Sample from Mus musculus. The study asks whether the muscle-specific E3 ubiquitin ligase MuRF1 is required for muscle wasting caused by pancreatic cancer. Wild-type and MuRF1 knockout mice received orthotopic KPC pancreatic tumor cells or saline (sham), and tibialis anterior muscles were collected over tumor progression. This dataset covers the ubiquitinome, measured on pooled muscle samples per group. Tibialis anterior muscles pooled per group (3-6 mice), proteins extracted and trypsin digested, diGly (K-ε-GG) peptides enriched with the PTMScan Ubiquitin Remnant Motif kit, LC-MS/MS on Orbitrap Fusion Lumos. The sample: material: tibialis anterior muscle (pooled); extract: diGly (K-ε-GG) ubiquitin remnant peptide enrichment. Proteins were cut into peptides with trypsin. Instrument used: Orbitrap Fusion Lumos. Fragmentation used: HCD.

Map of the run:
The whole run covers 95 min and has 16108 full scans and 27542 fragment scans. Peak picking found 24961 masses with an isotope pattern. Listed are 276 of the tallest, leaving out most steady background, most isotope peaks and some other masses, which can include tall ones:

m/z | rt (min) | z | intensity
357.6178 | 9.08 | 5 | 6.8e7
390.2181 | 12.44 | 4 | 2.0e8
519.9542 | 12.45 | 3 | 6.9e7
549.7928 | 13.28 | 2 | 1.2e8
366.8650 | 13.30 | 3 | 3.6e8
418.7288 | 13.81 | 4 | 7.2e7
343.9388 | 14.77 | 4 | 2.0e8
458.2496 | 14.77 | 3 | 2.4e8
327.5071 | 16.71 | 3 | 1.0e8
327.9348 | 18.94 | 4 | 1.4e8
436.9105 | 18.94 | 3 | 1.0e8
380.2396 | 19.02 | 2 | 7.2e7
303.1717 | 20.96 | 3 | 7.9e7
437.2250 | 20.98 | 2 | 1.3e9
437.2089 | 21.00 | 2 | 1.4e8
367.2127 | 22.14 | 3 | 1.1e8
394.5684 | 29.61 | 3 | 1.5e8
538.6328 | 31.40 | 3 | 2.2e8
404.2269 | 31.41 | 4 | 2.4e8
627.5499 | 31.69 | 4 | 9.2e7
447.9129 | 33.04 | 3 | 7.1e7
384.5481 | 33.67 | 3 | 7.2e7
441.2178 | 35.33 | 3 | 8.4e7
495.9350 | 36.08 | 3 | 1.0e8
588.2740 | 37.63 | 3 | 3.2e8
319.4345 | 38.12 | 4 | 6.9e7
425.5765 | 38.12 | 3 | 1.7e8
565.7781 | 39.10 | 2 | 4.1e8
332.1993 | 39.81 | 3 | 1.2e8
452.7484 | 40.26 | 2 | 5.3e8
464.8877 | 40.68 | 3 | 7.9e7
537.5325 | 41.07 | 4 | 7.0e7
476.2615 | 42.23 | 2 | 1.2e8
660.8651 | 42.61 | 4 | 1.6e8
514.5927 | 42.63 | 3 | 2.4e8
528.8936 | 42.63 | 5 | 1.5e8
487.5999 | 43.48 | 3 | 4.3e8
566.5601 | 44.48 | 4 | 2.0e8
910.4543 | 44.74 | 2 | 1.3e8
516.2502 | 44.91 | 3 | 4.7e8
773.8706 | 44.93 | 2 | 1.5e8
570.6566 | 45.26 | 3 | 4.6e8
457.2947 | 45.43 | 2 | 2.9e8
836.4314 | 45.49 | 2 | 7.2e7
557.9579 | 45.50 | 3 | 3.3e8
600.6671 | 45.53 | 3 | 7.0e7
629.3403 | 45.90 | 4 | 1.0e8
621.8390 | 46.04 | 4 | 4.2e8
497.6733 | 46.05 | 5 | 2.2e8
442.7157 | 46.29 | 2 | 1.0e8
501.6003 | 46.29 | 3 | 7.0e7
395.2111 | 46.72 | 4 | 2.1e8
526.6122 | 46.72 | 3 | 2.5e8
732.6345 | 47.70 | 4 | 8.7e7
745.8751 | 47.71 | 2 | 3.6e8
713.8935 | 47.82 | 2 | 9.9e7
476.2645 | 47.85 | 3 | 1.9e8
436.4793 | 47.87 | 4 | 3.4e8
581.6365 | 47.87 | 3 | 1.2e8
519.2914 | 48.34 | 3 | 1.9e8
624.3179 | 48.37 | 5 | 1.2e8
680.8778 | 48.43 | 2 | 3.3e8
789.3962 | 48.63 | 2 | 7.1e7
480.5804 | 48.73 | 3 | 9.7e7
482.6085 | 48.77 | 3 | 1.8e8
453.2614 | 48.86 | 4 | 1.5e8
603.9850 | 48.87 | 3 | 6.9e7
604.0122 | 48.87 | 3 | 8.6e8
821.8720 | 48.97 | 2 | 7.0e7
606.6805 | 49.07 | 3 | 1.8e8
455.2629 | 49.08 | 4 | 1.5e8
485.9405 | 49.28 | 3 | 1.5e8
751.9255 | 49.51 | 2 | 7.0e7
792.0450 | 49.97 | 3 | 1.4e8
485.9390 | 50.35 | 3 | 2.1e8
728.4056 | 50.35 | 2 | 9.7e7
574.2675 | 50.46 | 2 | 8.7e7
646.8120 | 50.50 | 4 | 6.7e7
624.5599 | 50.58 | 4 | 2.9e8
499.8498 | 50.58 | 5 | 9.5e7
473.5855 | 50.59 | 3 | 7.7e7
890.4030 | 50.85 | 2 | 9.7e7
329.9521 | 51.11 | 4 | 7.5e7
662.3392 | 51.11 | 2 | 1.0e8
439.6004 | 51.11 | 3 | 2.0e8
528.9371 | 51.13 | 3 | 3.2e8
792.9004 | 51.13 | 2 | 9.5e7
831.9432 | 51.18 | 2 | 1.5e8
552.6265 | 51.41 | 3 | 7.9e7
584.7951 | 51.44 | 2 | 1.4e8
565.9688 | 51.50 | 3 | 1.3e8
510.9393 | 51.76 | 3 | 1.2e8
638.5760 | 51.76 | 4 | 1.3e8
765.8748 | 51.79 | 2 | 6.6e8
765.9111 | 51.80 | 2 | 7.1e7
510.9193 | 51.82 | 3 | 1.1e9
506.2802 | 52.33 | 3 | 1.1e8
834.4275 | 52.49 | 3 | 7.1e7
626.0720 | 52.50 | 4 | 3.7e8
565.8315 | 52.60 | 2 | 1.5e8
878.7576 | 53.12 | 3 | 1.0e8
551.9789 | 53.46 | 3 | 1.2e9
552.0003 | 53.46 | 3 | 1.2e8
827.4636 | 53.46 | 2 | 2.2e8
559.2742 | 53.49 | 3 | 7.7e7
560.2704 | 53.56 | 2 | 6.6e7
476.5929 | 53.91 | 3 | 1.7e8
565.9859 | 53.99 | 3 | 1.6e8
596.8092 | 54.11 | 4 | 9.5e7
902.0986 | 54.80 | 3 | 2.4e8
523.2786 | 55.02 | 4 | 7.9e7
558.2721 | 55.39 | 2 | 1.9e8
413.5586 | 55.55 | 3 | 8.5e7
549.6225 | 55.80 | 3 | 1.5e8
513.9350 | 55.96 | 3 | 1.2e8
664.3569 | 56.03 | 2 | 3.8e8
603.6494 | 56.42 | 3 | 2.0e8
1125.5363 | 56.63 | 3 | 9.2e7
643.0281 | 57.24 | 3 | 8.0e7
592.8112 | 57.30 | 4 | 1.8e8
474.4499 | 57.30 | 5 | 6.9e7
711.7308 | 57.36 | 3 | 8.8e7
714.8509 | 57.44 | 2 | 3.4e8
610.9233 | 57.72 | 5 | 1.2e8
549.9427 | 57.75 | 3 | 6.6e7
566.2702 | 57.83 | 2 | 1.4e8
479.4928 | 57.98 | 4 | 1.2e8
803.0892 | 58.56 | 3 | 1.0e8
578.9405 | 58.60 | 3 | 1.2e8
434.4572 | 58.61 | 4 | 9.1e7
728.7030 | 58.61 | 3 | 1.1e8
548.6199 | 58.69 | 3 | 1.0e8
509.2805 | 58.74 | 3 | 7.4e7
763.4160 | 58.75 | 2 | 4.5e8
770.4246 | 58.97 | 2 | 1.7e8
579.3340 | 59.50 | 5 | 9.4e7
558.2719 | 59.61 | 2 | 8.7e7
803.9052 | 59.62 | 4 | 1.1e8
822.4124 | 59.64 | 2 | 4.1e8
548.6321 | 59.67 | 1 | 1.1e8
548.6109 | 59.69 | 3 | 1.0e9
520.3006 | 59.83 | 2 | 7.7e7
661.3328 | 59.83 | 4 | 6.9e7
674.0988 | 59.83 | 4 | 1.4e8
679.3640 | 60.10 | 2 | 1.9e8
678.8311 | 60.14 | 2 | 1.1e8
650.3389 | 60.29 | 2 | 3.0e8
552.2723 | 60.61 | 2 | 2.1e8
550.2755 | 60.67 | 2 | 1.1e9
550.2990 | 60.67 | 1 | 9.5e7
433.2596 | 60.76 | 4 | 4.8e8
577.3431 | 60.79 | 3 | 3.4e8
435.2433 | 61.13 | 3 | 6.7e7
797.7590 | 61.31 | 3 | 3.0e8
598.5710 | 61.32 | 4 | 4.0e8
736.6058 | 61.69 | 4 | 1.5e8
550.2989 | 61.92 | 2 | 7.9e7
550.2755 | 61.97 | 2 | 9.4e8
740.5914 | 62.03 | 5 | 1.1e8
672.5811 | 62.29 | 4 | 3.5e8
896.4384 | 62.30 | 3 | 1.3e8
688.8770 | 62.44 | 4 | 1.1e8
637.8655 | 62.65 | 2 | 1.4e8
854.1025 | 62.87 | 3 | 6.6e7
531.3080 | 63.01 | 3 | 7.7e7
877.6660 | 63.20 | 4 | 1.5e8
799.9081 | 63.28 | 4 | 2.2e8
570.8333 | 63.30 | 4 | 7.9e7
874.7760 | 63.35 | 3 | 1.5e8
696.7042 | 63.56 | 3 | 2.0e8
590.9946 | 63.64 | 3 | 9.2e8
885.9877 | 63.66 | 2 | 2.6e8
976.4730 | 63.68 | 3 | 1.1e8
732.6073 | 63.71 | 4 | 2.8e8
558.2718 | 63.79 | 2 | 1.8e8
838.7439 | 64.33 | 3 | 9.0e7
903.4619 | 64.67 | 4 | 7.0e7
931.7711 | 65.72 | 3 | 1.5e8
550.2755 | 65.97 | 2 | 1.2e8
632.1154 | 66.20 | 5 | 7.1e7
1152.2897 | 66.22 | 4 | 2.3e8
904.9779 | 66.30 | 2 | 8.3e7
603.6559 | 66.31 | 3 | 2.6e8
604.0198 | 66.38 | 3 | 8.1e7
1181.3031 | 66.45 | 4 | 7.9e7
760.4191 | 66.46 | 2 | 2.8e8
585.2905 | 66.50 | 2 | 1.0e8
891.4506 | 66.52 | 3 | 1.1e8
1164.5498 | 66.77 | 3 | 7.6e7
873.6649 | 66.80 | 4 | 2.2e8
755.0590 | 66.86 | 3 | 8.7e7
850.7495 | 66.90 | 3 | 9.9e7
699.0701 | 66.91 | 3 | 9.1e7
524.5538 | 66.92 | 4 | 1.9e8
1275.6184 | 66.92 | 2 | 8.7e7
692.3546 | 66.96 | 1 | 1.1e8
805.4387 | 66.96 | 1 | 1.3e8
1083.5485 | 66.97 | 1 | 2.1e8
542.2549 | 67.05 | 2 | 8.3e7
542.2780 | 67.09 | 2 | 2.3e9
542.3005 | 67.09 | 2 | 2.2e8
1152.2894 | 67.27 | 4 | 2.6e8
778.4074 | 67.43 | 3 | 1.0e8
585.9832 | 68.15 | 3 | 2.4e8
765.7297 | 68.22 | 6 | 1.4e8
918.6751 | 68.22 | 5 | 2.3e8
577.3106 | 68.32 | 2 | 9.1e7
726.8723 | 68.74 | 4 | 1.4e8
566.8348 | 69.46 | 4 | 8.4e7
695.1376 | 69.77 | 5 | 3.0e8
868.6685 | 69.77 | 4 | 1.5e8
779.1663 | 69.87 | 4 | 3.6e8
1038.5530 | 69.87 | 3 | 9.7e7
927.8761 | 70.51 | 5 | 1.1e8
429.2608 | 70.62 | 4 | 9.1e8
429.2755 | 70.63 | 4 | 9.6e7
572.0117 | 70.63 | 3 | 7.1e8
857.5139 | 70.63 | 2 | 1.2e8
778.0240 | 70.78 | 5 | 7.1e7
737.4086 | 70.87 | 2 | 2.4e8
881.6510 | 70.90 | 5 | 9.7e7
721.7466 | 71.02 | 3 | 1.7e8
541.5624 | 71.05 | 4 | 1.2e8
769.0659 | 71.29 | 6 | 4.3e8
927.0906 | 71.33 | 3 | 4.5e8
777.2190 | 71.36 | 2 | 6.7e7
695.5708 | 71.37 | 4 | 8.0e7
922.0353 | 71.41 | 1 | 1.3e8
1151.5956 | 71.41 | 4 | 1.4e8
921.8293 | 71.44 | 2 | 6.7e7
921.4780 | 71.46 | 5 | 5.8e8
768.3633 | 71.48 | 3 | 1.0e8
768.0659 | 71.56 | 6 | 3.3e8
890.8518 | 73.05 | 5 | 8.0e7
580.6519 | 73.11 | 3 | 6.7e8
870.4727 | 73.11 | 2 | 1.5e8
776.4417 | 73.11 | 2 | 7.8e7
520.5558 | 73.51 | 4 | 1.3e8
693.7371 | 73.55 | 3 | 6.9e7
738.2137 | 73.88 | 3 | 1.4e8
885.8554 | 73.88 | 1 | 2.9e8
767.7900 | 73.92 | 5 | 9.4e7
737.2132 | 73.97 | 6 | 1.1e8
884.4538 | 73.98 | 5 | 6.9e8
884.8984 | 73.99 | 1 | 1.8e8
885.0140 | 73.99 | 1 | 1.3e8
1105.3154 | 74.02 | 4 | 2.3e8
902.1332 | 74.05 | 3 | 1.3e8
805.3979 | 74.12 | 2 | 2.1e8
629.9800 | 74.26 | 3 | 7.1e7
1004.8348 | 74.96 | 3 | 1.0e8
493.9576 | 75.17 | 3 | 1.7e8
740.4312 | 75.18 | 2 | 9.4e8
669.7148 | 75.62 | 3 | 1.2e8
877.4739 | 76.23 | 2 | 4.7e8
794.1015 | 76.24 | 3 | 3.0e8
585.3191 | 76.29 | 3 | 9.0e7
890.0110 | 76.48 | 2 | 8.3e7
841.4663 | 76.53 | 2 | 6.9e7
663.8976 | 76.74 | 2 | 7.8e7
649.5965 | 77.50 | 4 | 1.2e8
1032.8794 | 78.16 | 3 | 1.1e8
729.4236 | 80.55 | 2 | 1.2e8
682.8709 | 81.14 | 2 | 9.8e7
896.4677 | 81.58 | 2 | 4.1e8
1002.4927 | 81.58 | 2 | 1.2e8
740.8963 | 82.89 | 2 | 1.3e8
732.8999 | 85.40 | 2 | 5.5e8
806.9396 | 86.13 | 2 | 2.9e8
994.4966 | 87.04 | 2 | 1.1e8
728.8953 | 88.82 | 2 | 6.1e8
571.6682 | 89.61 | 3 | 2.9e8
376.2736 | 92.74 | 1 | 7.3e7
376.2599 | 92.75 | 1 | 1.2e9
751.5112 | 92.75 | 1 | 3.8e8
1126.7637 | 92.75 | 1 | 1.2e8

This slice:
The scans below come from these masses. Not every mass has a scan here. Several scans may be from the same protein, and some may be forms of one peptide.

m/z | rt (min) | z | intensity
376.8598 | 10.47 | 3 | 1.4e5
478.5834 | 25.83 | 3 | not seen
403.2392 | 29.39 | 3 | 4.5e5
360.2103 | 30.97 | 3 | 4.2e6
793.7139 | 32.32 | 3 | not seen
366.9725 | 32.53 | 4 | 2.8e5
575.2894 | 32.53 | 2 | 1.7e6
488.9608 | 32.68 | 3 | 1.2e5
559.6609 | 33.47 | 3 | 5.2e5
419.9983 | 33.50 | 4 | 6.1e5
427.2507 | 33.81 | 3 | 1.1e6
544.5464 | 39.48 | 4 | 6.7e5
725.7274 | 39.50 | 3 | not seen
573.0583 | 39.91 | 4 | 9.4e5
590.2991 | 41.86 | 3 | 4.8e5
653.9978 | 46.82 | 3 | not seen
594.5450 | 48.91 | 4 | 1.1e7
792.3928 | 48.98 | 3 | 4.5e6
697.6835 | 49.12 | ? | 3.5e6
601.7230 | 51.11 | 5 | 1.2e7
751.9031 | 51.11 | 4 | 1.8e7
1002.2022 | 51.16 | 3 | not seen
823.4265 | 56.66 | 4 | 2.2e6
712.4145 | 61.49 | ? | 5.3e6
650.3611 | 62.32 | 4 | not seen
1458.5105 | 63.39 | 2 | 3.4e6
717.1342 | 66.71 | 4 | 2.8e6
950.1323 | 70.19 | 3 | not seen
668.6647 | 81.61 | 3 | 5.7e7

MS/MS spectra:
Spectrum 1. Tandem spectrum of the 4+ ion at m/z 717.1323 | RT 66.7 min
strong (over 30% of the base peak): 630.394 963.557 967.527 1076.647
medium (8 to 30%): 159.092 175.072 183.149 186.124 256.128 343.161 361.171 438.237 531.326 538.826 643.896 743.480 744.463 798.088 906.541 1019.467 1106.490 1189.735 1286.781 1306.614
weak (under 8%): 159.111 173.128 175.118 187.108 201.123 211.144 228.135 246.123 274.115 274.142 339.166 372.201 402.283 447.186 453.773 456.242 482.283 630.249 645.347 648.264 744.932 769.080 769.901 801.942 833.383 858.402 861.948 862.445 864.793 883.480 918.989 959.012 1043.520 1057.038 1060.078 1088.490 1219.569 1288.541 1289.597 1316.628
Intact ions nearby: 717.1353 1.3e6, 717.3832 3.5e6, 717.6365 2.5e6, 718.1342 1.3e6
Matches:
#1 SSVSLSWGKPAYDGGSPIIGYLVEVKR: high, 99%
Protein: Titin (Ttn, A2ASS6)
Assignments:
y8	963.557
y9	1076.647
y18++	967.527
y5	630.394
y11++	643.896
y7	906.541
y6	743.480
b3-H2O	256.128
y11	1286.781
y4	531.326
b4-H2O	343.161
int(GK)	186.124
int(PI-CO)	183.149
y9++	538.826
b2	175.072
imm. W	159.092
b4	361.171
y10	1189.735
y22+++	798.088
int(PI)	211.144
y8++	482.283
y1	175.118
int(SL-CO)	173.128
int(SL)	201.123
y3	402.283
b5-H2O	456.242
y15++	801.942
y17++	918.989
int(SV)	187.108
y18+++	645.347
int(PAYD)	447.186
y16++	883.480
int(SV-CO)	159.111
b3	274.142
y20++	1060.078
y24+++	864.793
y7++	453.773
y18-NH3++	959.012
int(WGK)	372.201
y21+++	769.080

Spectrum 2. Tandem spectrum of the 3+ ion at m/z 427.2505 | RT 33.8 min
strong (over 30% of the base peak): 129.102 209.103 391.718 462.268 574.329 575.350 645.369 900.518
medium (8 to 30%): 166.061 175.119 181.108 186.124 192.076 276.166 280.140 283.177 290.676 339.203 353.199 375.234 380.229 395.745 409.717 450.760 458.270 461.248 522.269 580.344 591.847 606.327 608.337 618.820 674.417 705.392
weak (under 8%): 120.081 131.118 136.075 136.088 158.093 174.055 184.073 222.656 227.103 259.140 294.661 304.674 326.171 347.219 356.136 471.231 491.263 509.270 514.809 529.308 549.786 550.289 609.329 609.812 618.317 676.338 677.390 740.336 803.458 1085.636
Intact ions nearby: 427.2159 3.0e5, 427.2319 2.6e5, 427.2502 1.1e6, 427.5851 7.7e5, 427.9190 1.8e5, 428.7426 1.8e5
Matches:
#1 PPGKPEVISVTR: high, 99%
Protein: Titin (Ttn, A2ASS6)
Assignments:
y4	462.268
y8	900.518
y5	575.350
y11++	591.847
int(GK)	186.124
y1	175.119
int(PGK)	283.177
y6	674.417
y3	375.234
b4	380.229
b7++	353.199
y2	276.166
b6	606.327
int(PGKPEV)	608.337
b7	705.392
y8++	450.760
y2-NH3	259.140
y7	803.458
y9++	514.809
int(PE)	227.103
int(PEV)	326.171
y1-NH3	158.093
int(PGKPE)	509.270
b6-H2O++	294.661
y10	1085.636

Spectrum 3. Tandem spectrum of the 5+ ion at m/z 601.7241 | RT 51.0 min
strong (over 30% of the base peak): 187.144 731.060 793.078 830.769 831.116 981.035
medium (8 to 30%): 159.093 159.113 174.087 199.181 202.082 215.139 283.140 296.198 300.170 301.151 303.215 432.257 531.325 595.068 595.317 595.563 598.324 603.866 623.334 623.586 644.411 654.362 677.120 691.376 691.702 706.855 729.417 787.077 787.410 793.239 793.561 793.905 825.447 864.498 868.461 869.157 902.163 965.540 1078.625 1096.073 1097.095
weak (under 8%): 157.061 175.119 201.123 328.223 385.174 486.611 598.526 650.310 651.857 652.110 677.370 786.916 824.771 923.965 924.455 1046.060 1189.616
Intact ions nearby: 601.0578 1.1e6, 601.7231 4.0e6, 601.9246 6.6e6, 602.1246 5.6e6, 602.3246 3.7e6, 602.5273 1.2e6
Matches:
#1 NSVTLIWTEPKYDGGHKLTGYIVEKR: high, 99%
Protein: Titin (Ttn, A2ASS6)
Assignments:
y20+++	793.078
y21+++	830.769
int(TL-CO)	187.144
y17++	981.035
y19+++	731.060
y15++	868.461
y17+++	654.362
y4	531.325
int(TL)	215.139
b2	202.082
y8	965.540
a2	174.087
y9	1078.625
y2	303.215
b3	301.151
y7	864.498
b3-H2O	283.140
y3	432.257
y23+++	902.163
y13++	729.417
imm. W	159.093
y19++	1096.073
b14-H2O++	793.905
y10++	603.866
y5	644.411
int(IW)	300.170
parent-NH3^5	598.324
y13+++	486.611
int(TLI)	328.223
y1	175.119
parent-NH3^5 isotope	598.526
y14++	786.916
int(VT)	201.123
b4-NH3	385.174

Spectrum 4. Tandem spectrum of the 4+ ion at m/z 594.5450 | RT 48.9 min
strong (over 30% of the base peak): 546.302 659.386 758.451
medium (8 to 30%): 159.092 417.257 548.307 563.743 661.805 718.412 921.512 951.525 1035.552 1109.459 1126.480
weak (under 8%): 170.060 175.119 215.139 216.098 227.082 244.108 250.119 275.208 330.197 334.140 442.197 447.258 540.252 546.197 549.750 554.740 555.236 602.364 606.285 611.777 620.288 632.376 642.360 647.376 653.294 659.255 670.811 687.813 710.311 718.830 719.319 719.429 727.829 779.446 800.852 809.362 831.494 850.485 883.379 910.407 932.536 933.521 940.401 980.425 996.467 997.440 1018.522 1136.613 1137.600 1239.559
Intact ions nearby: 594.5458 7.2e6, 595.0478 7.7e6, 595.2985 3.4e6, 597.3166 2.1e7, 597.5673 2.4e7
Matches:
#1 WGPPKDDGGSEITNYVLEK(+114.04)R: high, 99%
Protein: Titin (Ttn, A2ASS6)
Assignments:
y4	659.386
y5	758.451
y3	546.302
b11	1126.480
y2	417.257
y6	921.512
imm. W	159.092
b11++	563.743
b13-H2O++	661.805
b5-H2O	548.307
y7	1035.552
b11-NH3	1109.459
b11-NH3++	555.236
y8	1136.613
int(TN)	216.098
b10	997.440
y4++	330.197
y1	175.119
b14++	727.829
b12++	620.288
b13++	670.811
b11-H2O++	554.740
b15++	809.362
b2	244.108
b12	1239.559
b9	910.407
b14-NH3++	719.319
int(IT)	215.139
b15-NH3++	800.852
b14-H2O++	718.830
b12-NH3++	611.777
b10-NH3	980.425
y7-NH3	1018.522
y4-NH3	642.360

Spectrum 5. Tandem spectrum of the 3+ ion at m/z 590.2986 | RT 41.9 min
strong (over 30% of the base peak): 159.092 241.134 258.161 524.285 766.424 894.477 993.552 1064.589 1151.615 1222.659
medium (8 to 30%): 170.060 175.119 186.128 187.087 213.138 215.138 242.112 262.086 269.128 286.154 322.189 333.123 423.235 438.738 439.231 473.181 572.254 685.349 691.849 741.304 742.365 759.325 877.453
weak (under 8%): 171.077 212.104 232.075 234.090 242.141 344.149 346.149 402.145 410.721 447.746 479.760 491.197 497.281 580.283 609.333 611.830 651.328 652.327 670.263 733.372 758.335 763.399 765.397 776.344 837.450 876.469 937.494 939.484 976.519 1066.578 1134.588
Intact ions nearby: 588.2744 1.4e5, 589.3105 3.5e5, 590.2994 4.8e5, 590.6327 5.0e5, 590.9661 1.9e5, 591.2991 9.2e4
Matches:
#1 WVTC(+57.02)ASAVQK(+114.04)TTFR: high, 99%
Protein: Titin (Ttn, A2ASS6)
Assignments:
y6	894.477
a2	258.161
y5	766.424
y4	524.285
y7	993.552
y10	1222.659
y9	1151.615
imm. W	159.092
y8	1064.589
y3	423.235
int(TC(+57.02))	262.086
y12++	742.365
y6-NH3++	439.231
b2	286.154
y1	175.119
y6-NH3	877.453
int(TC(+57.02)A)	333.123
y11++	691.849
y2	322.189
y6-H2O++	438.738
y6-H2O	876.469
y10++	611.830
b7-H2O	758.335
y7++	497.281
y9-NH3	1134.588
y6++	447.746
int(C(+57.02)A)	232.075
y12-H2O++	733.372
int(TC(+57.02)-CO)	234.090
b7	776.344
y7-NH3	976.519

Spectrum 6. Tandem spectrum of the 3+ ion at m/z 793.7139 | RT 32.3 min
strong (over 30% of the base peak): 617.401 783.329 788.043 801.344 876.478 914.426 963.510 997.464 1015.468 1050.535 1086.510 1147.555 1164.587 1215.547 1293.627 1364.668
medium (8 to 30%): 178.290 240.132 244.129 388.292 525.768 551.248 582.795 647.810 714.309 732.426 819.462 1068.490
Matches:
#1 KDSGYYSLTAENSSGSDTQKIK: high, 99%
Protein: Titin (Ttn, A2ASS6)
Assignments:
y8	876.478
y9	963.510
y10	1050.535
y11	1164.587
b8	914.426
b10	1086.510
b9	1015.468
b11	1215.547
b7	801.344
b9-H2O	997.464
y5	617.401
y11-NH3	1147.555
y12	1293.627
y13	1364.668
parent-NH3+++	788.043
b7-H2O	783.329
b5	551.248
b6	714.309
y6	732.426
y7	819.462
b2	244.129
y10++	525.768
y11++	582.795
y3	388.292

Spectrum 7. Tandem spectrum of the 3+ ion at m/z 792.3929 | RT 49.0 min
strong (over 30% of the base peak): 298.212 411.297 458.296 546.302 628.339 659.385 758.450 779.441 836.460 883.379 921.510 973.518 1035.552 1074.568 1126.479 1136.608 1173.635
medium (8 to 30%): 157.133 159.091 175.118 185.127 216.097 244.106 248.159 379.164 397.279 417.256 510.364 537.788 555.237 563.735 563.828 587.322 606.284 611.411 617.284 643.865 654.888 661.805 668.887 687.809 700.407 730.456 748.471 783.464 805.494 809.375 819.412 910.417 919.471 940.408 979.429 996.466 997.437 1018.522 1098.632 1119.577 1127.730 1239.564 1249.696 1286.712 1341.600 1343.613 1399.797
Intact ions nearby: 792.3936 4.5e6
Same neutral mass as scan 4, at another charge and at about the same time. Shared peaks include that scan's y1, y2, y3, y4, y5, y6, y7 and y8.
Matches:
#1 WGPPKDDGGSEITNYVLEK(+114.04)R: high, 99%
Protein: Titin (Ttn, A2ASS6)
Assignments:
y5	758.450
y4	659.385
y8	1136.608
y7	1035.552
b11	1126.479
y6	921.510
y3	546.302
y2	417.256
y8-NH3	1119.577
b12	1239.564
y7-NH3	1018.522
b10	997.437
y1	175.118
imm. W	159.091
b11++	563.735
int(TN)	216.097
b9	910.417
y9	1249.696
b13-H2O++	661.805
b10-H2O	979.429
b11-NH3++	555.237
b15++	809.375
b2	244.106

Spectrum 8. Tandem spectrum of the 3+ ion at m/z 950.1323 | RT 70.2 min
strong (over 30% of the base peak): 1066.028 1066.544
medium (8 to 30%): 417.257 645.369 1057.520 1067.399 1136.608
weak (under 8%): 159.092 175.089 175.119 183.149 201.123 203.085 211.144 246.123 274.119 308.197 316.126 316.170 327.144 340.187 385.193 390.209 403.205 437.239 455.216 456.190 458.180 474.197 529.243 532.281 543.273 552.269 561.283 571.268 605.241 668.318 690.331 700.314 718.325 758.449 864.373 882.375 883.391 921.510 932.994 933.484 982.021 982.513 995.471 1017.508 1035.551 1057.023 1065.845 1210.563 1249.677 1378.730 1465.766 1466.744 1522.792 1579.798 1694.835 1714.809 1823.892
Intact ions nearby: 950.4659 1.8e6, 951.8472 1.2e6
Matches:
#1 AMLSWEPPLEDGGSEITNYIIDK(+114.04)R: high, 99%
Protein: Titin (Ttn, A2ASS6)
Assignments:
y18++	1066.028
y2	417.257
y8	1136.608
y4	645.369
y18-NH3++	1057.520
y5	758.449
b2	203.085
y7	1035.551
y3	532.281
int(PPLED)	552.269
y13	1579.798
a2	175.089
y17++	1017.508
y6	921.510
y14	1694.835
y9	1249.677
y18-H2O++	1057.023
b3	316.170
b6-H2O	700.314
imm. W	159.092
int(SW)	274.119
int(EPPL)	437.239
y10	1378.730
y1	175.119
int(WE)	316.126
int(PL-CO)	183.149
b5-H2O	571.268
int(LS)	201.123
int(PLE)	340.187
int(SW-CO)	246.123
y12	1522.792
b4-H2O	385.193
b6	718.325
b4	403.205
y15	1823.892
int(PL)	211.144
y11	1465.766
int(PLED)	455.216
int(PPL)	308.197
a6	690.331

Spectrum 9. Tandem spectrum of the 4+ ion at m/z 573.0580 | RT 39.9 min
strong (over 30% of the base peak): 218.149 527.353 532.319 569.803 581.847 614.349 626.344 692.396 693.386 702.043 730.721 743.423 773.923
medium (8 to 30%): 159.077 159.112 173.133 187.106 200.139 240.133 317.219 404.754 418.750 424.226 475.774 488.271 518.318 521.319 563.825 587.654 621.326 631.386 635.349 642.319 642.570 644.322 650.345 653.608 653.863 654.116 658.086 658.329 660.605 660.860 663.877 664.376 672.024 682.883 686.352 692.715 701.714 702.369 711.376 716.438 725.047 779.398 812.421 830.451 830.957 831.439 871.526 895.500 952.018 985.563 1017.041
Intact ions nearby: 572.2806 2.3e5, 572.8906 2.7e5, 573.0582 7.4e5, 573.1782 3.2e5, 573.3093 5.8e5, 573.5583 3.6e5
Matches:
#1 VSAENK(+114.04)YGVGEGLKSEPIVAK: high, 99%
Protein: Titin (Ttn, A2ASS6)
Assignments:
y14++	692.396
y15++	773.923
y20+++	730.721
y7	743.423
y12++	614.349
y5	527.353
y2	218.149
y19+++ isotope	702.043
y3++	159.112
b18+++	658.329
y13++ isotope	664.376
y19+++	701.714
y17++	952.018
y3	317.219
b2	187.106
y13++	663.877
y10++	521.319
y2-H2O	200.139
y8	871.526
b3-H2O	240.133

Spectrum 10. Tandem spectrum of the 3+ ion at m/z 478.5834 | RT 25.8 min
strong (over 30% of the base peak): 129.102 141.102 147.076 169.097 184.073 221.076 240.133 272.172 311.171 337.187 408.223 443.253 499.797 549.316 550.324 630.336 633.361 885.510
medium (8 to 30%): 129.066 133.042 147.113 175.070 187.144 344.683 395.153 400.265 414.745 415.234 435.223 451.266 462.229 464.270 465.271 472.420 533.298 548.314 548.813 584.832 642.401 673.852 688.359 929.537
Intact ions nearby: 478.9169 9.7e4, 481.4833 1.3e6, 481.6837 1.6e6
Matches:
#1 SSC(+57.02)TIGWK(+114.04)KPR: high, 98%
Protein: Titin (Ttn, A2ASS6)
Assignments:
y9++	630.336
y6	885.510
y6++	443.253
y8++	550.324
a2	147.076
y7++	499.797
y2	272.172
y4	642.401
y10++	673.852
y5++	414.745
b2	175.070
imm. C(cam)	133.042
y3	400.265

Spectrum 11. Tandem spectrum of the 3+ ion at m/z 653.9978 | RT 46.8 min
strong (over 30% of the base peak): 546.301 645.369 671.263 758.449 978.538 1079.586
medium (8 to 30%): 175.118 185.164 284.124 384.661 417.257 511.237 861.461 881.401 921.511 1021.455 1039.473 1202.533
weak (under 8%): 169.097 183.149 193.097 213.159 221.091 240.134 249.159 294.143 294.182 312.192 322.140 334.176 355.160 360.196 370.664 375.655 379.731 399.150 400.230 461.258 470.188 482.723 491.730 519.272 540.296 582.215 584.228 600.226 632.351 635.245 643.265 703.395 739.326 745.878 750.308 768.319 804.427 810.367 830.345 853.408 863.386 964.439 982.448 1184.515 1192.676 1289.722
Matches:
#1 APADDGGSPITGYLVEK(+114.04)R: high, 99%
Protein: Titin (Ttn, A2ASS6)
Assignments:
y4	645.369
y5	758.449
y7	978.538
y8	1079.586
y3	546.301
b8	671.263
y2	417.257
b12	1039.473
y6	921.511
b10	881.401
b13	1202.533
y1	175.118
int(LV-CO)	185.164
b12-H2O	1021.455
int(PAD)	284.124
int(PADD)	399.150
int(TGY)	322.140
b2	169.097
int(GY-CO)	193.097
b10-H2O	863.386
int(LV)	213.159
y10	1289.722
int(PIT-H2O)	294.182
a10	853.408
b11	982.448
int(PIT)	312.192
b5	470.188
b4	355.160
y6++	461.258
int(GY)	221.091
y2-NH3	400.230
b13-H2O	1184.515
y9	1192.676
b3	240.134
y8++	540.296
b11-H2O	964.439
b9	768.319
int(GYL)	334.176
a8	643.265
y5++	379.731
b9-H2O	750.308
b7	584.228

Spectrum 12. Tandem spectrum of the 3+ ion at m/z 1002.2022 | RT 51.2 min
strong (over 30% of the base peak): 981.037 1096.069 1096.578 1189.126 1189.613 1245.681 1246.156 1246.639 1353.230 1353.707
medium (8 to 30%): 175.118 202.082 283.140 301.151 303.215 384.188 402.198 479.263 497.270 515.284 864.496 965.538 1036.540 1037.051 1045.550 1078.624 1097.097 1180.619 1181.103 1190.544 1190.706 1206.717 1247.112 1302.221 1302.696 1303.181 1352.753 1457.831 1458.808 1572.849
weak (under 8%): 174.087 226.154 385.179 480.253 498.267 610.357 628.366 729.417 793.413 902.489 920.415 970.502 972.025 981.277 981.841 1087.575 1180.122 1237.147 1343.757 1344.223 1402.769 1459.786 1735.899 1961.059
The same neutral mass as scan 3, at another charge and at about the same time. The peaks in common include scan 3's y1, y2, y7, y8, y9, y13++, y17++ and y19++.
Matches:
#1 NSVTLIWTEPKYDGGHKLTGYIVEKR: high, 99%
Protein: Titin (Ttn, A2ASS6)
Assignments:
y17++	981.037
y20++	1189.126
y19++ isotope	1096.578
y21++	1245.681
y19++	1096.069
y9	1078.624
y23++	1352.753
y8	965.538
b5-H2O	497.270
b4-H2O	384.188
y13	1457.831
b3	301.151
b4	402.198
y2	303.215
y22++	1302.221
y18-NH3++	1037.051
b2	202.082
y1	175.118
y20-NH3++	1180.619
y18++	1045.550
y10	1206.717
y7	864.496
b21++	1181.103
b3-H2O	283.140
y14	1572.849
b5	515.284
y18-H2O++	1036.540
y11	1343.757
y13++	729.417
y20-H2O++	1180.122
y23-NH3++	1344.223
int(PK)	226.154
y15	1735.899
y17-H2O++	972.025
a2	174.087
b6-H2O	610.357
y17	1961.059
y21-NH3++	1237.147
b6	628.366
b4-NH3	385.179
y19-NH3++	1087.575

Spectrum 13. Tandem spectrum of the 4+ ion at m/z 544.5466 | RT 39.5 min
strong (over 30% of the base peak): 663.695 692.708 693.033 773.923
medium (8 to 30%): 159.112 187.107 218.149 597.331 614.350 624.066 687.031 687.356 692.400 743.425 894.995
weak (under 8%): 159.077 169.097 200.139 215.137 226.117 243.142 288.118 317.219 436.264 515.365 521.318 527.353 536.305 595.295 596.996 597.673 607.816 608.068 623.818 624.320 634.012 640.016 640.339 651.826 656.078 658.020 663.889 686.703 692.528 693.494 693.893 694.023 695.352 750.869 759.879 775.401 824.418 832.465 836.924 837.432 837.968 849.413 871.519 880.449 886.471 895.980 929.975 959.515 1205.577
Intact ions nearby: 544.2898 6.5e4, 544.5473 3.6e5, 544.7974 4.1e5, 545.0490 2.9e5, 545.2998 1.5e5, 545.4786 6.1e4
Relative to scan 9, the neutral mass is about 114.05 Da lighter. Shared peaks include scan 9's y5, y7, y8, y10++, y12++, y13++, y14++ and y15++. Shifted by that mass, divided by the ion's charge: that scan's y17++ to 894.995, y19+++ to 663.695, y20+++ to 692.708.
Matches:
#1 VSAENKYGVGEGLKSEPIVAK: high, 99%
Protein: Titin (Ttn, A2ASS6)
Assignments:
y20+++	692.708
y19+++	663.695
y15++	773.923
y14++	692.400
y7	743.425
y2	218.149
y3++	159.112
y12++	614.350
y17+++ isotope	597.331
y17++	894.995
b2	187.107
y16++	837.968
y5	527.353
y10++	521.318
y8	871.519
b8	849.413
y13++	663.889
y3	317.219
y17+++	596.996
y18+++	640.016
y18++	959.515
int(SA)	159.077
b18++	929.975
int(SAE)	288.118
y8++	436.264
y17-NH3++	886.471
b2-H2O	169.097
y2-H2O	200.139

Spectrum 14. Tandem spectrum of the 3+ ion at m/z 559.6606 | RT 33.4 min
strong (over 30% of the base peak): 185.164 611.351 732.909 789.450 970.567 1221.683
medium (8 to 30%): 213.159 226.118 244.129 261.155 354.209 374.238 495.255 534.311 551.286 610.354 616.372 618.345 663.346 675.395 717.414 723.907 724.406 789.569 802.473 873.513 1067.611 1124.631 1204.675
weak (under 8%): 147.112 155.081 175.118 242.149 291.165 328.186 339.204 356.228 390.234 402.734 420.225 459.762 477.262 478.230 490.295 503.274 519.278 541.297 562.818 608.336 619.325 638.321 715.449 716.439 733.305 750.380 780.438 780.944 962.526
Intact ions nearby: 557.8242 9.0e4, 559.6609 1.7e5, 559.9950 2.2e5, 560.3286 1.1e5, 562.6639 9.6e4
Matches:
#1 VLDKPGPPASVK(+114.04)INK: high, 99%
Protein: Titin (Ttn, A2ASS6)
Assignments:
y13++	732.909
y14++	789.450
a2	185.164
y11++	611.351
y8	970.567
y11	1221.683
y6	802.473
y9++	534.311
b2	213.159
y4	616.372
y12++	675.395
y7	873.513
y2-NH3	244.129
y2	261.155
y9	1067.611
b6	610.354
y13-NH3++	724.406
y3	374.238
y11-NH3	1204.675
y10	1124.631
y13-H2O++	723.907
b7++	354.209
y5	715.449
y14-NH3++	780.944
y14-H2O++	780.438
b10	962.526
y1	147.112
b3	328.186
y10++	562.818
int(PGPPA)	420.225
int(PG)	155.081
y3-H2O	356.228
b8++	402.734

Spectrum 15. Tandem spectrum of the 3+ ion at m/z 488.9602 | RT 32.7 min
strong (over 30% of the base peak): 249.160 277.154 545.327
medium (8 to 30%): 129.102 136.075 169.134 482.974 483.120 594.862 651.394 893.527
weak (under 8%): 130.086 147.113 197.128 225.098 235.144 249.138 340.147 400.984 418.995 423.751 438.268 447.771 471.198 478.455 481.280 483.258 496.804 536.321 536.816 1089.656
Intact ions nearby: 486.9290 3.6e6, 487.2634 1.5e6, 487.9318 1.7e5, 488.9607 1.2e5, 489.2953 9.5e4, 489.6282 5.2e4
Matches:
#1 LYVPVK(+114.04)GRPPPK: high, 99%
Protein: Titin (Ttn, A2ASS6)
Assignments:
y9++	545.327
a2	249.160
b2	277.154
y10++	594.862
imm. Y	136.075
y7	893.527
y6	651.394
int(VP-CO)	169.134
y1-H2O	129.102
y4	438.268
int(VP)	197.128
y8++	496.804
y1-NH3	130.086
y9	1089.656
y1	147.113
y9-NH3++	536.816

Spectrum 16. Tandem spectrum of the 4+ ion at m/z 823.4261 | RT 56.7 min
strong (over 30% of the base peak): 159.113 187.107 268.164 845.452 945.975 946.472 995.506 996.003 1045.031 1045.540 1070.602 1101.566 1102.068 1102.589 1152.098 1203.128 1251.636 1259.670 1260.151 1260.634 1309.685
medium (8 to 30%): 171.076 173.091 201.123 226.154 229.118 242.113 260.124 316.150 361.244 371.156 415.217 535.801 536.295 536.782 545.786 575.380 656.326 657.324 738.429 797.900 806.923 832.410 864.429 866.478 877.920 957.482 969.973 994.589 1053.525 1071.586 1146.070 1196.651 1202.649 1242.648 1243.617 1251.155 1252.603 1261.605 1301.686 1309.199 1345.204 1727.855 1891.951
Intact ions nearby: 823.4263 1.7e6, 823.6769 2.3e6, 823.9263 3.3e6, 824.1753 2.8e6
Matches:
#1 VSVESTAVNTTLVVYDC(+57.02)QKSDAGKYTITLK: high, 99%
Protein: Titin (Ttn, A2ASS6)
Assignments:
y18++ isotope	1045.540
y17++ isotope	996.003
y16++ isotope	946.472
y17++	995.506
y18++	1045.031
y19++ isotope	1102.068
y16++	945.975
y22++	1259.670
b2	187.107
a2	159.113
b3-H2O	268.164
y19++	1101.566
y20++	1152.098
y15++	864.429
y11	1196.651
y3	361.244
y22-NH3++	1251.155
b12	1202.649
int(STA-H2O)	242.113
y14++	806.923
y23++	1309.199
y9	994.589
y6	738.429
int(SVE)	316.150
int(STA)	260.124
b4	415.217
y5	575.380
y15	1727.855
b13	1301.686
b7-H2O	656.326

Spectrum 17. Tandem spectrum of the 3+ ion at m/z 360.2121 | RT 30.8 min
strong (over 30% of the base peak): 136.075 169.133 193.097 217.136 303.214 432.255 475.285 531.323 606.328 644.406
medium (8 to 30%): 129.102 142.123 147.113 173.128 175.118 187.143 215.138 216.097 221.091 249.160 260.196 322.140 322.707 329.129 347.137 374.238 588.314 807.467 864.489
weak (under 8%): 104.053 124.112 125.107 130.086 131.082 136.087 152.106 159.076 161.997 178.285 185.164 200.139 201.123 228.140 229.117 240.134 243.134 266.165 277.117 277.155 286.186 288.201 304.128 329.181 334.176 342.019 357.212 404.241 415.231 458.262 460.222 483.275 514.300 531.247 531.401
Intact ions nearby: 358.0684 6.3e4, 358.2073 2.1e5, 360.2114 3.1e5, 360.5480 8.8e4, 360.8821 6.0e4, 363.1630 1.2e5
Matches:
#1 LTGYIVEKR: very low, 35%
#2 ITGYLVEKR: very low, 30%
#3 ITGYIVEKR: very low, 30%
Protein: Titin (Ttn, A2ASS6)
Assignments (first sequence):
y4	531.323
imm. Y	136.075
y5	644.406
y2	303.214
y3	432.255
int(GY-CO)	193.097
y1	175.118
int(TGY)	322.140
int(YI-CO)	249.160
a2	187.143
y6	807.467
b2	215.138
y5++	322.707
int(GY)	221.091
y7	864.489
int(TG)	159.076
int(YI)	277.155
y4-NH3	514.300
int(TGY-H2O)	304.128
int(GYI)	334.176
y2-NH3	286.186
int(VEK)	357.212
y8++	483.275
int(TG-CO)	131.082
y6++	404.241
int(VE-CO)	201.123
y3-NH3	415.231
y4++	266.165
int(VE)	229.117

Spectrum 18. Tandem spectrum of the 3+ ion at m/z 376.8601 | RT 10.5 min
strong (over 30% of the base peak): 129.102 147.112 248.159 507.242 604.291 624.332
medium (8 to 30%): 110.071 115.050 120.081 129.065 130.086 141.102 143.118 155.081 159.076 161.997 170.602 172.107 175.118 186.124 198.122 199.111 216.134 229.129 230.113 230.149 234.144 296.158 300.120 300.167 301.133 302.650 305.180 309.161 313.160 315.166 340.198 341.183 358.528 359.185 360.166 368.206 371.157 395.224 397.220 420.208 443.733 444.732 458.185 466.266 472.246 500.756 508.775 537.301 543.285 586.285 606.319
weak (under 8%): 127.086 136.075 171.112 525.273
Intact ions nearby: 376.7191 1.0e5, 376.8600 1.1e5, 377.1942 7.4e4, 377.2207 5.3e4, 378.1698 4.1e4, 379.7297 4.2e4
Matches:
#1 AGPGK(+114.04)PSDASK: high, 99%
Protein: Titin (Ttn, A2ASS6)
Assignments:
y1-H2O	129.102
y6	604.291
y1	147.112
y5	507.242
y6++	302.650
y1-NH3	130.086
y2	234.144
int(PGK(+114.04))	397.220
y3	305.180
b2	129.065
y9++	500.756
y4	420.208
int(PSD)	300.120
int(PSDA)	371.157
y6-H2O	586.285
int(PSDAS)	458.185
a3	198.122
y2-H2O	216.134
b5	525.273

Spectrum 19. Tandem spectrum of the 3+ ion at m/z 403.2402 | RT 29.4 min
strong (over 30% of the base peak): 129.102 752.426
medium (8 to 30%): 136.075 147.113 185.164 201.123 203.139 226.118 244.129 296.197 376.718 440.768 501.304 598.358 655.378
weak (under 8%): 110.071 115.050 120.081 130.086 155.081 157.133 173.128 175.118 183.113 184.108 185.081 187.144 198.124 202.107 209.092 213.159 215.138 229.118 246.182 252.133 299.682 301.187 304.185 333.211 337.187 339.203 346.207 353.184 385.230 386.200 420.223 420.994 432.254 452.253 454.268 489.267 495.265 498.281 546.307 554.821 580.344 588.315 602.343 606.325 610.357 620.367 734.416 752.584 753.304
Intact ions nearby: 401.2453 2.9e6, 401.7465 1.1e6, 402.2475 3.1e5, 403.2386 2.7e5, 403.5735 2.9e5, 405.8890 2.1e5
Compared with scan 14, the neutral mass is about 469.26 Da lighter. Recurring here: scan 14's b2, b6 and y1. Shifted by that mass, divided by the ion's charge: scan 14's y5 to 246.182 (y2 here), y6 to 333.211 (y3 here), y8 to 501.304 (y5 here), y9 to 598.358 (y6 here), y9++ to 299.682 (y6++ here).
Matches:
#1 VLDKPGPPASVK: high, 99%
Protein: Titin (Ttn, A2ASS6)
Assignments:
y8	752.426
y1-H2O	129.102
a2	185.164
y6	598.358
y7	655.378
y8++	376.718
int(DK)	244.129
y5	501.304
y9++	440.768
y1	147.113
int(LD-CO)	201.123
y11++	554.821
y1-NH3	130.086
int(PGPPA)	420.223
b2	213.159
y8-H2O	734.416
y10++	498.281
b6	610.357
y6++	299.682
int(PG)	155.081
y3	333.211
y6-H2O	580.344
y9-NH3++	432.254
y2	246.182
int(LD)	229.118
y10-H2O++	489.267
int(LDKP)	454.268
y11-NH3++	546.307
int(PGP)	252.133
int(PPAS)	353.184
int(PPASV)	452.253

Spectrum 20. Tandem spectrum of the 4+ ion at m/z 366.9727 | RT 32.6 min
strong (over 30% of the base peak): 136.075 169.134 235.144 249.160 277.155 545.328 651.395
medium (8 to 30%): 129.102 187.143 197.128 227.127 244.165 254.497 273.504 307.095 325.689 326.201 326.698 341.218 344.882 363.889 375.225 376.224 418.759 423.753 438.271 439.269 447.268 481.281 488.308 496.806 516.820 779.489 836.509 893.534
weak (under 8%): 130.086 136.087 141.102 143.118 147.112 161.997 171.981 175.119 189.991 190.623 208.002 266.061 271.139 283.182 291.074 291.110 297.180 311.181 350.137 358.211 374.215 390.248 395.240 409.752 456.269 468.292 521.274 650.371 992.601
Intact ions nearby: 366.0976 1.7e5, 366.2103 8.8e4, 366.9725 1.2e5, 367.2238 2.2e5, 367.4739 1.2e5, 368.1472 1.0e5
The same neutral mass as scan 15, in a different charge state and at about the same time. The peaks in common include scan 15's b2, y1, y4, y6, y7, y8++ and y9++.
Matches:
#1 LYVPVK(+114.04)GRPPPK: high, 99%
Protein: Titin (Ttn, A2ASS6)
Assignments:
imm. Y	136.075
a2	249.160
y6	651.395
int(VP-CO)	169.134
b2	277.155
y9++	545.328
y7	893.534
y4	438.271
y7++	447.268
y9+++	363.889
int(VP)	197.128
y8++	496.806
y1-H2O	129.102
int(PVK(+114.04))	439.269
y3	341.218
y6++	326.201
b3	376.224
y2	244.165
int(K(+114.04)GR)	456.269
y1	147.112
y8	992.601
y1-NH3	130.086
b3-H2O	358.211
int(GRP)	311.181

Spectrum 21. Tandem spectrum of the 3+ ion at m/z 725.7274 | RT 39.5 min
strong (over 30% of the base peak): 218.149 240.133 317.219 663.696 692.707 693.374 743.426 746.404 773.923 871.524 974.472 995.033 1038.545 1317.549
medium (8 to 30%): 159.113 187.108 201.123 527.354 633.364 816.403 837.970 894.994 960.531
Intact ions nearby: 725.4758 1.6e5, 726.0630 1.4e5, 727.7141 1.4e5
The same neutral mass as scan 13, in a different charge state and at about the same time. Shared peaks include that scan's y5, y7, y8, y15++, y16++, y17++, y19+++ and y20+++.
Matches:
#1 VSAENKYGVGEGLKSEPIVAK: high, 99%
Protein: Titin (Ttn, A2ASS6)
Assignments:
y20+++	692.707
y2	218.149
y7	743.426
y20++	1038.545
y15++	773.923
y19+++	663.696
y8	871.524
b3-H2O	240.133
y19++	995.033
y3	317.219
y2-NH3	201.123
y17++	894.994
y16++	837.970
y3++	159.113
y5	527.354
b16-NH3++	816.403
b2	187.108

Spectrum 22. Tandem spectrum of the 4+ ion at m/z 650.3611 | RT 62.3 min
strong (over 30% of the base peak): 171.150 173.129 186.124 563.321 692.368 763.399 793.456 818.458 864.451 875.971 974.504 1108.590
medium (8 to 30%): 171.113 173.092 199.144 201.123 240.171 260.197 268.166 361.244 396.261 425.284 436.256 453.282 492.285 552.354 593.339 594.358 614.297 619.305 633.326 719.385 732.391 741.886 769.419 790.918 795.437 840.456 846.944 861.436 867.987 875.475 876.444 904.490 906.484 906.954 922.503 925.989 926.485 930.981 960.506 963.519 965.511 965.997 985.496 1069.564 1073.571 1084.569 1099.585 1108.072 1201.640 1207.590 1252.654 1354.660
Matches:
#1 VVGKPGIPTGPIKFDEVTAEAMTLK: high, 99%
Protein: Titin (Ttn, A2ASS6)
Assignments:
y8	864.451
y6	692.368
y7	763.399
a2	171.150
y18++	974.504
y5	563.321
int(GK)	186.124
int(VT-CO)	173.129
b16++	818.458
y17++ isotope	926.485
y21++	1108.072
y3	361.244
int(PGI)	268.166
y12	1354.660
b2	199.144
y17++	925.989
y16++	875.475
int(TA)	173.092
int(VT)	201.123
y18-NH3++	965.997
y18-H2O++	965.511
y11	1207.590
y15++	846.944
y2	260.197
y4	492.285
y21-NH3++	1099.585
y9	963.519
int(GI)	171.113
y13++	741.886
int(KPGI)	396.261
int(PTGPIK)	594.358
b17++	867.987

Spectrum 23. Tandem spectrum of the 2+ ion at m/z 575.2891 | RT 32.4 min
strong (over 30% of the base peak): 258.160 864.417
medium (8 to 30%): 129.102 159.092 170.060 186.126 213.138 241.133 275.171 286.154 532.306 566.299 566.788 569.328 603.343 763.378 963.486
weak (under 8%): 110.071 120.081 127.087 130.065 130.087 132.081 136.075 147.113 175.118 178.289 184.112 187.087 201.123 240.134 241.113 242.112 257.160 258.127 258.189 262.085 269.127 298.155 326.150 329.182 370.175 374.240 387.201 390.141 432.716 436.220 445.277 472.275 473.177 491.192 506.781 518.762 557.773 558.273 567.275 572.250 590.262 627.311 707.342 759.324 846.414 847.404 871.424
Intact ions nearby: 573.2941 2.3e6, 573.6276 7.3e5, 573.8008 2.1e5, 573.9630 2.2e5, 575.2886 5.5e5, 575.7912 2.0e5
Compared with scan 5, the neutral mass is about 619.31 Da lighter. Recurring here: that scan's b2. Shifted by that mass: scan 5's y5 to 147.113 (y1 here), y6 to 275.171 (y2 here), y7 to 374.240 (y3 here), y8 to 445.277 (y4 here), y9 to 532.306 (y5 here).
Matches:
#1 WVTC(+57.02)ASAVQK: high, 99%
Protein: Titin (Ttn, A2ASS6)
Assignments:
y8	864.417
a2	258.160
imm. W	159.092
y7	763.378
b2	286.154
y9	963.486
y6	603.343
y1-H2O	129.102
y5	532.306
y2	275.171
y1	147.113
y3	374.240
y2-H2O	257.160
y4	445.277
b3	387.201
y1-NH3	130.087
y8-NH3	847.404
y8++	432.716
int(TC(+57.02))	262.085
y8-H2O	846.414
int(C(+57.02)ASA)	390.141
int(VT)	201.123
int(ASAV)	329.182

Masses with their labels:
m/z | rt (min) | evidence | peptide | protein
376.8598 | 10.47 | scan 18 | AGPGK(+114.04)PSDASK | Ttn
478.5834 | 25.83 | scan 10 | SSC(+57.02)TIGWK(+114.04)KPR | Ttn
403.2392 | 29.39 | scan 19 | VLDKPGPPASVK | Ttn
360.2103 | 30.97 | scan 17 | LTGYIVEKR (I or L uncertain) | Ttn
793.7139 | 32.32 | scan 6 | KDSGYYSLTAENSSGSDTQKIK | Ttn
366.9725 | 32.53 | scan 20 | LYVPVK(+114.04)GRPPPK | Ttn
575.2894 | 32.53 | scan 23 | WVTC(+57.02)ASAVQK | Ttn
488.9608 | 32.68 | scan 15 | LYVPVK(+114.04)GRPPPK | Ttn
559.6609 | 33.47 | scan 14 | VLDKPGPPASVK(+114.04)INK | Ttn
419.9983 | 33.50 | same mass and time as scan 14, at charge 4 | VLDKPGPPASVK(+114.04)INK | Ttn
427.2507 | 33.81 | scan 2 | PPGKPEVISVTR | Ttn
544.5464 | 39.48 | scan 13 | VSAENKYGVGEGLKSEPIVAK | Ttn
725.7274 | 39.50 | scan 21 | VSAENKYGVGEGLKSEPIVAK | Ttn
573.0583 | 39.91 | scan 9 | VSAENK(+114.04)YGVGEGLKSEPIVAK | Ttn
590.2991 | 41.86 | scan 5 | WVTC(+57.02)ASAVQK(+114.04)TTFR | Ttn
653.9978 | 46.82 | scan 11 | APADDGGSPITGYLVEK(+114.04)R | Ttn
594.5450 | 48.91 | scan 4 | WGPPKDDGGSEITNYVLEK(+114.04)R | Ttn
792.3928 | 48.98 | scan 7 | WGPPKDDGGSEITNYVLEK(+114.04)R | Ttn
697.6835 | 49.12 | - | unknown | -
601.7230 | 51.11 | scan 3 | NSVTLIWTEPKYDGGHKLTGYIVEKR | Ttn
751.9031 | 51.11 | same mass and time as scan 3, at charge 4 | NSVTLIWTEPKYDGGHKLTGYIVEKR | Ttn
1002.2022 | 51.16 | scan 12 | NSVTLIWTEPKYDGGHKLTGYIVEKR | Ttn
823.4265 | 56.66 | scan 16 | VSVESTAVNTTLVVYDC(+57.02)QKSDAGKYTITLK | Ttn
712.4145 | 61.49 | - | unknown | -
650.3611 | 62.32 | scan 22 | VVGKPGIPTGPIKFDEVTAEAMTLK | Ttn
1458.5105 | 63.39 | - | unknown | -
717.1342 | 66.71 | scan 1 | SSVSLSWGKPAYDGGSPIIGYLVEVKR | Ttn
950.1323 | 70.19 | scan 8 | AMLSWEPPLEDGGSEITNYIIDK(+114.04)R | Ttn
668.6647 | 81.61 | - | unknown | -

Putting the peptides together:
- Scans 1, 2, 3, 4, 5, 6, 7, 8, 9, 10, 11, 12, 13, 14, 15, 16, 17, 18, 19, 20, 21, 22 and 23: 18 peptides of Titin (Ttn, A2ASS6). These scans cover residues 20753-20774, 21174-21188, 21194-21217, 21299-21316, 21357-21367, 21392-21418, 21502-21513, 21687-21697, 21818-21847, 21861-21905, 21912-21925, 21939-21959 and 22065-22102 of its 35213 residues.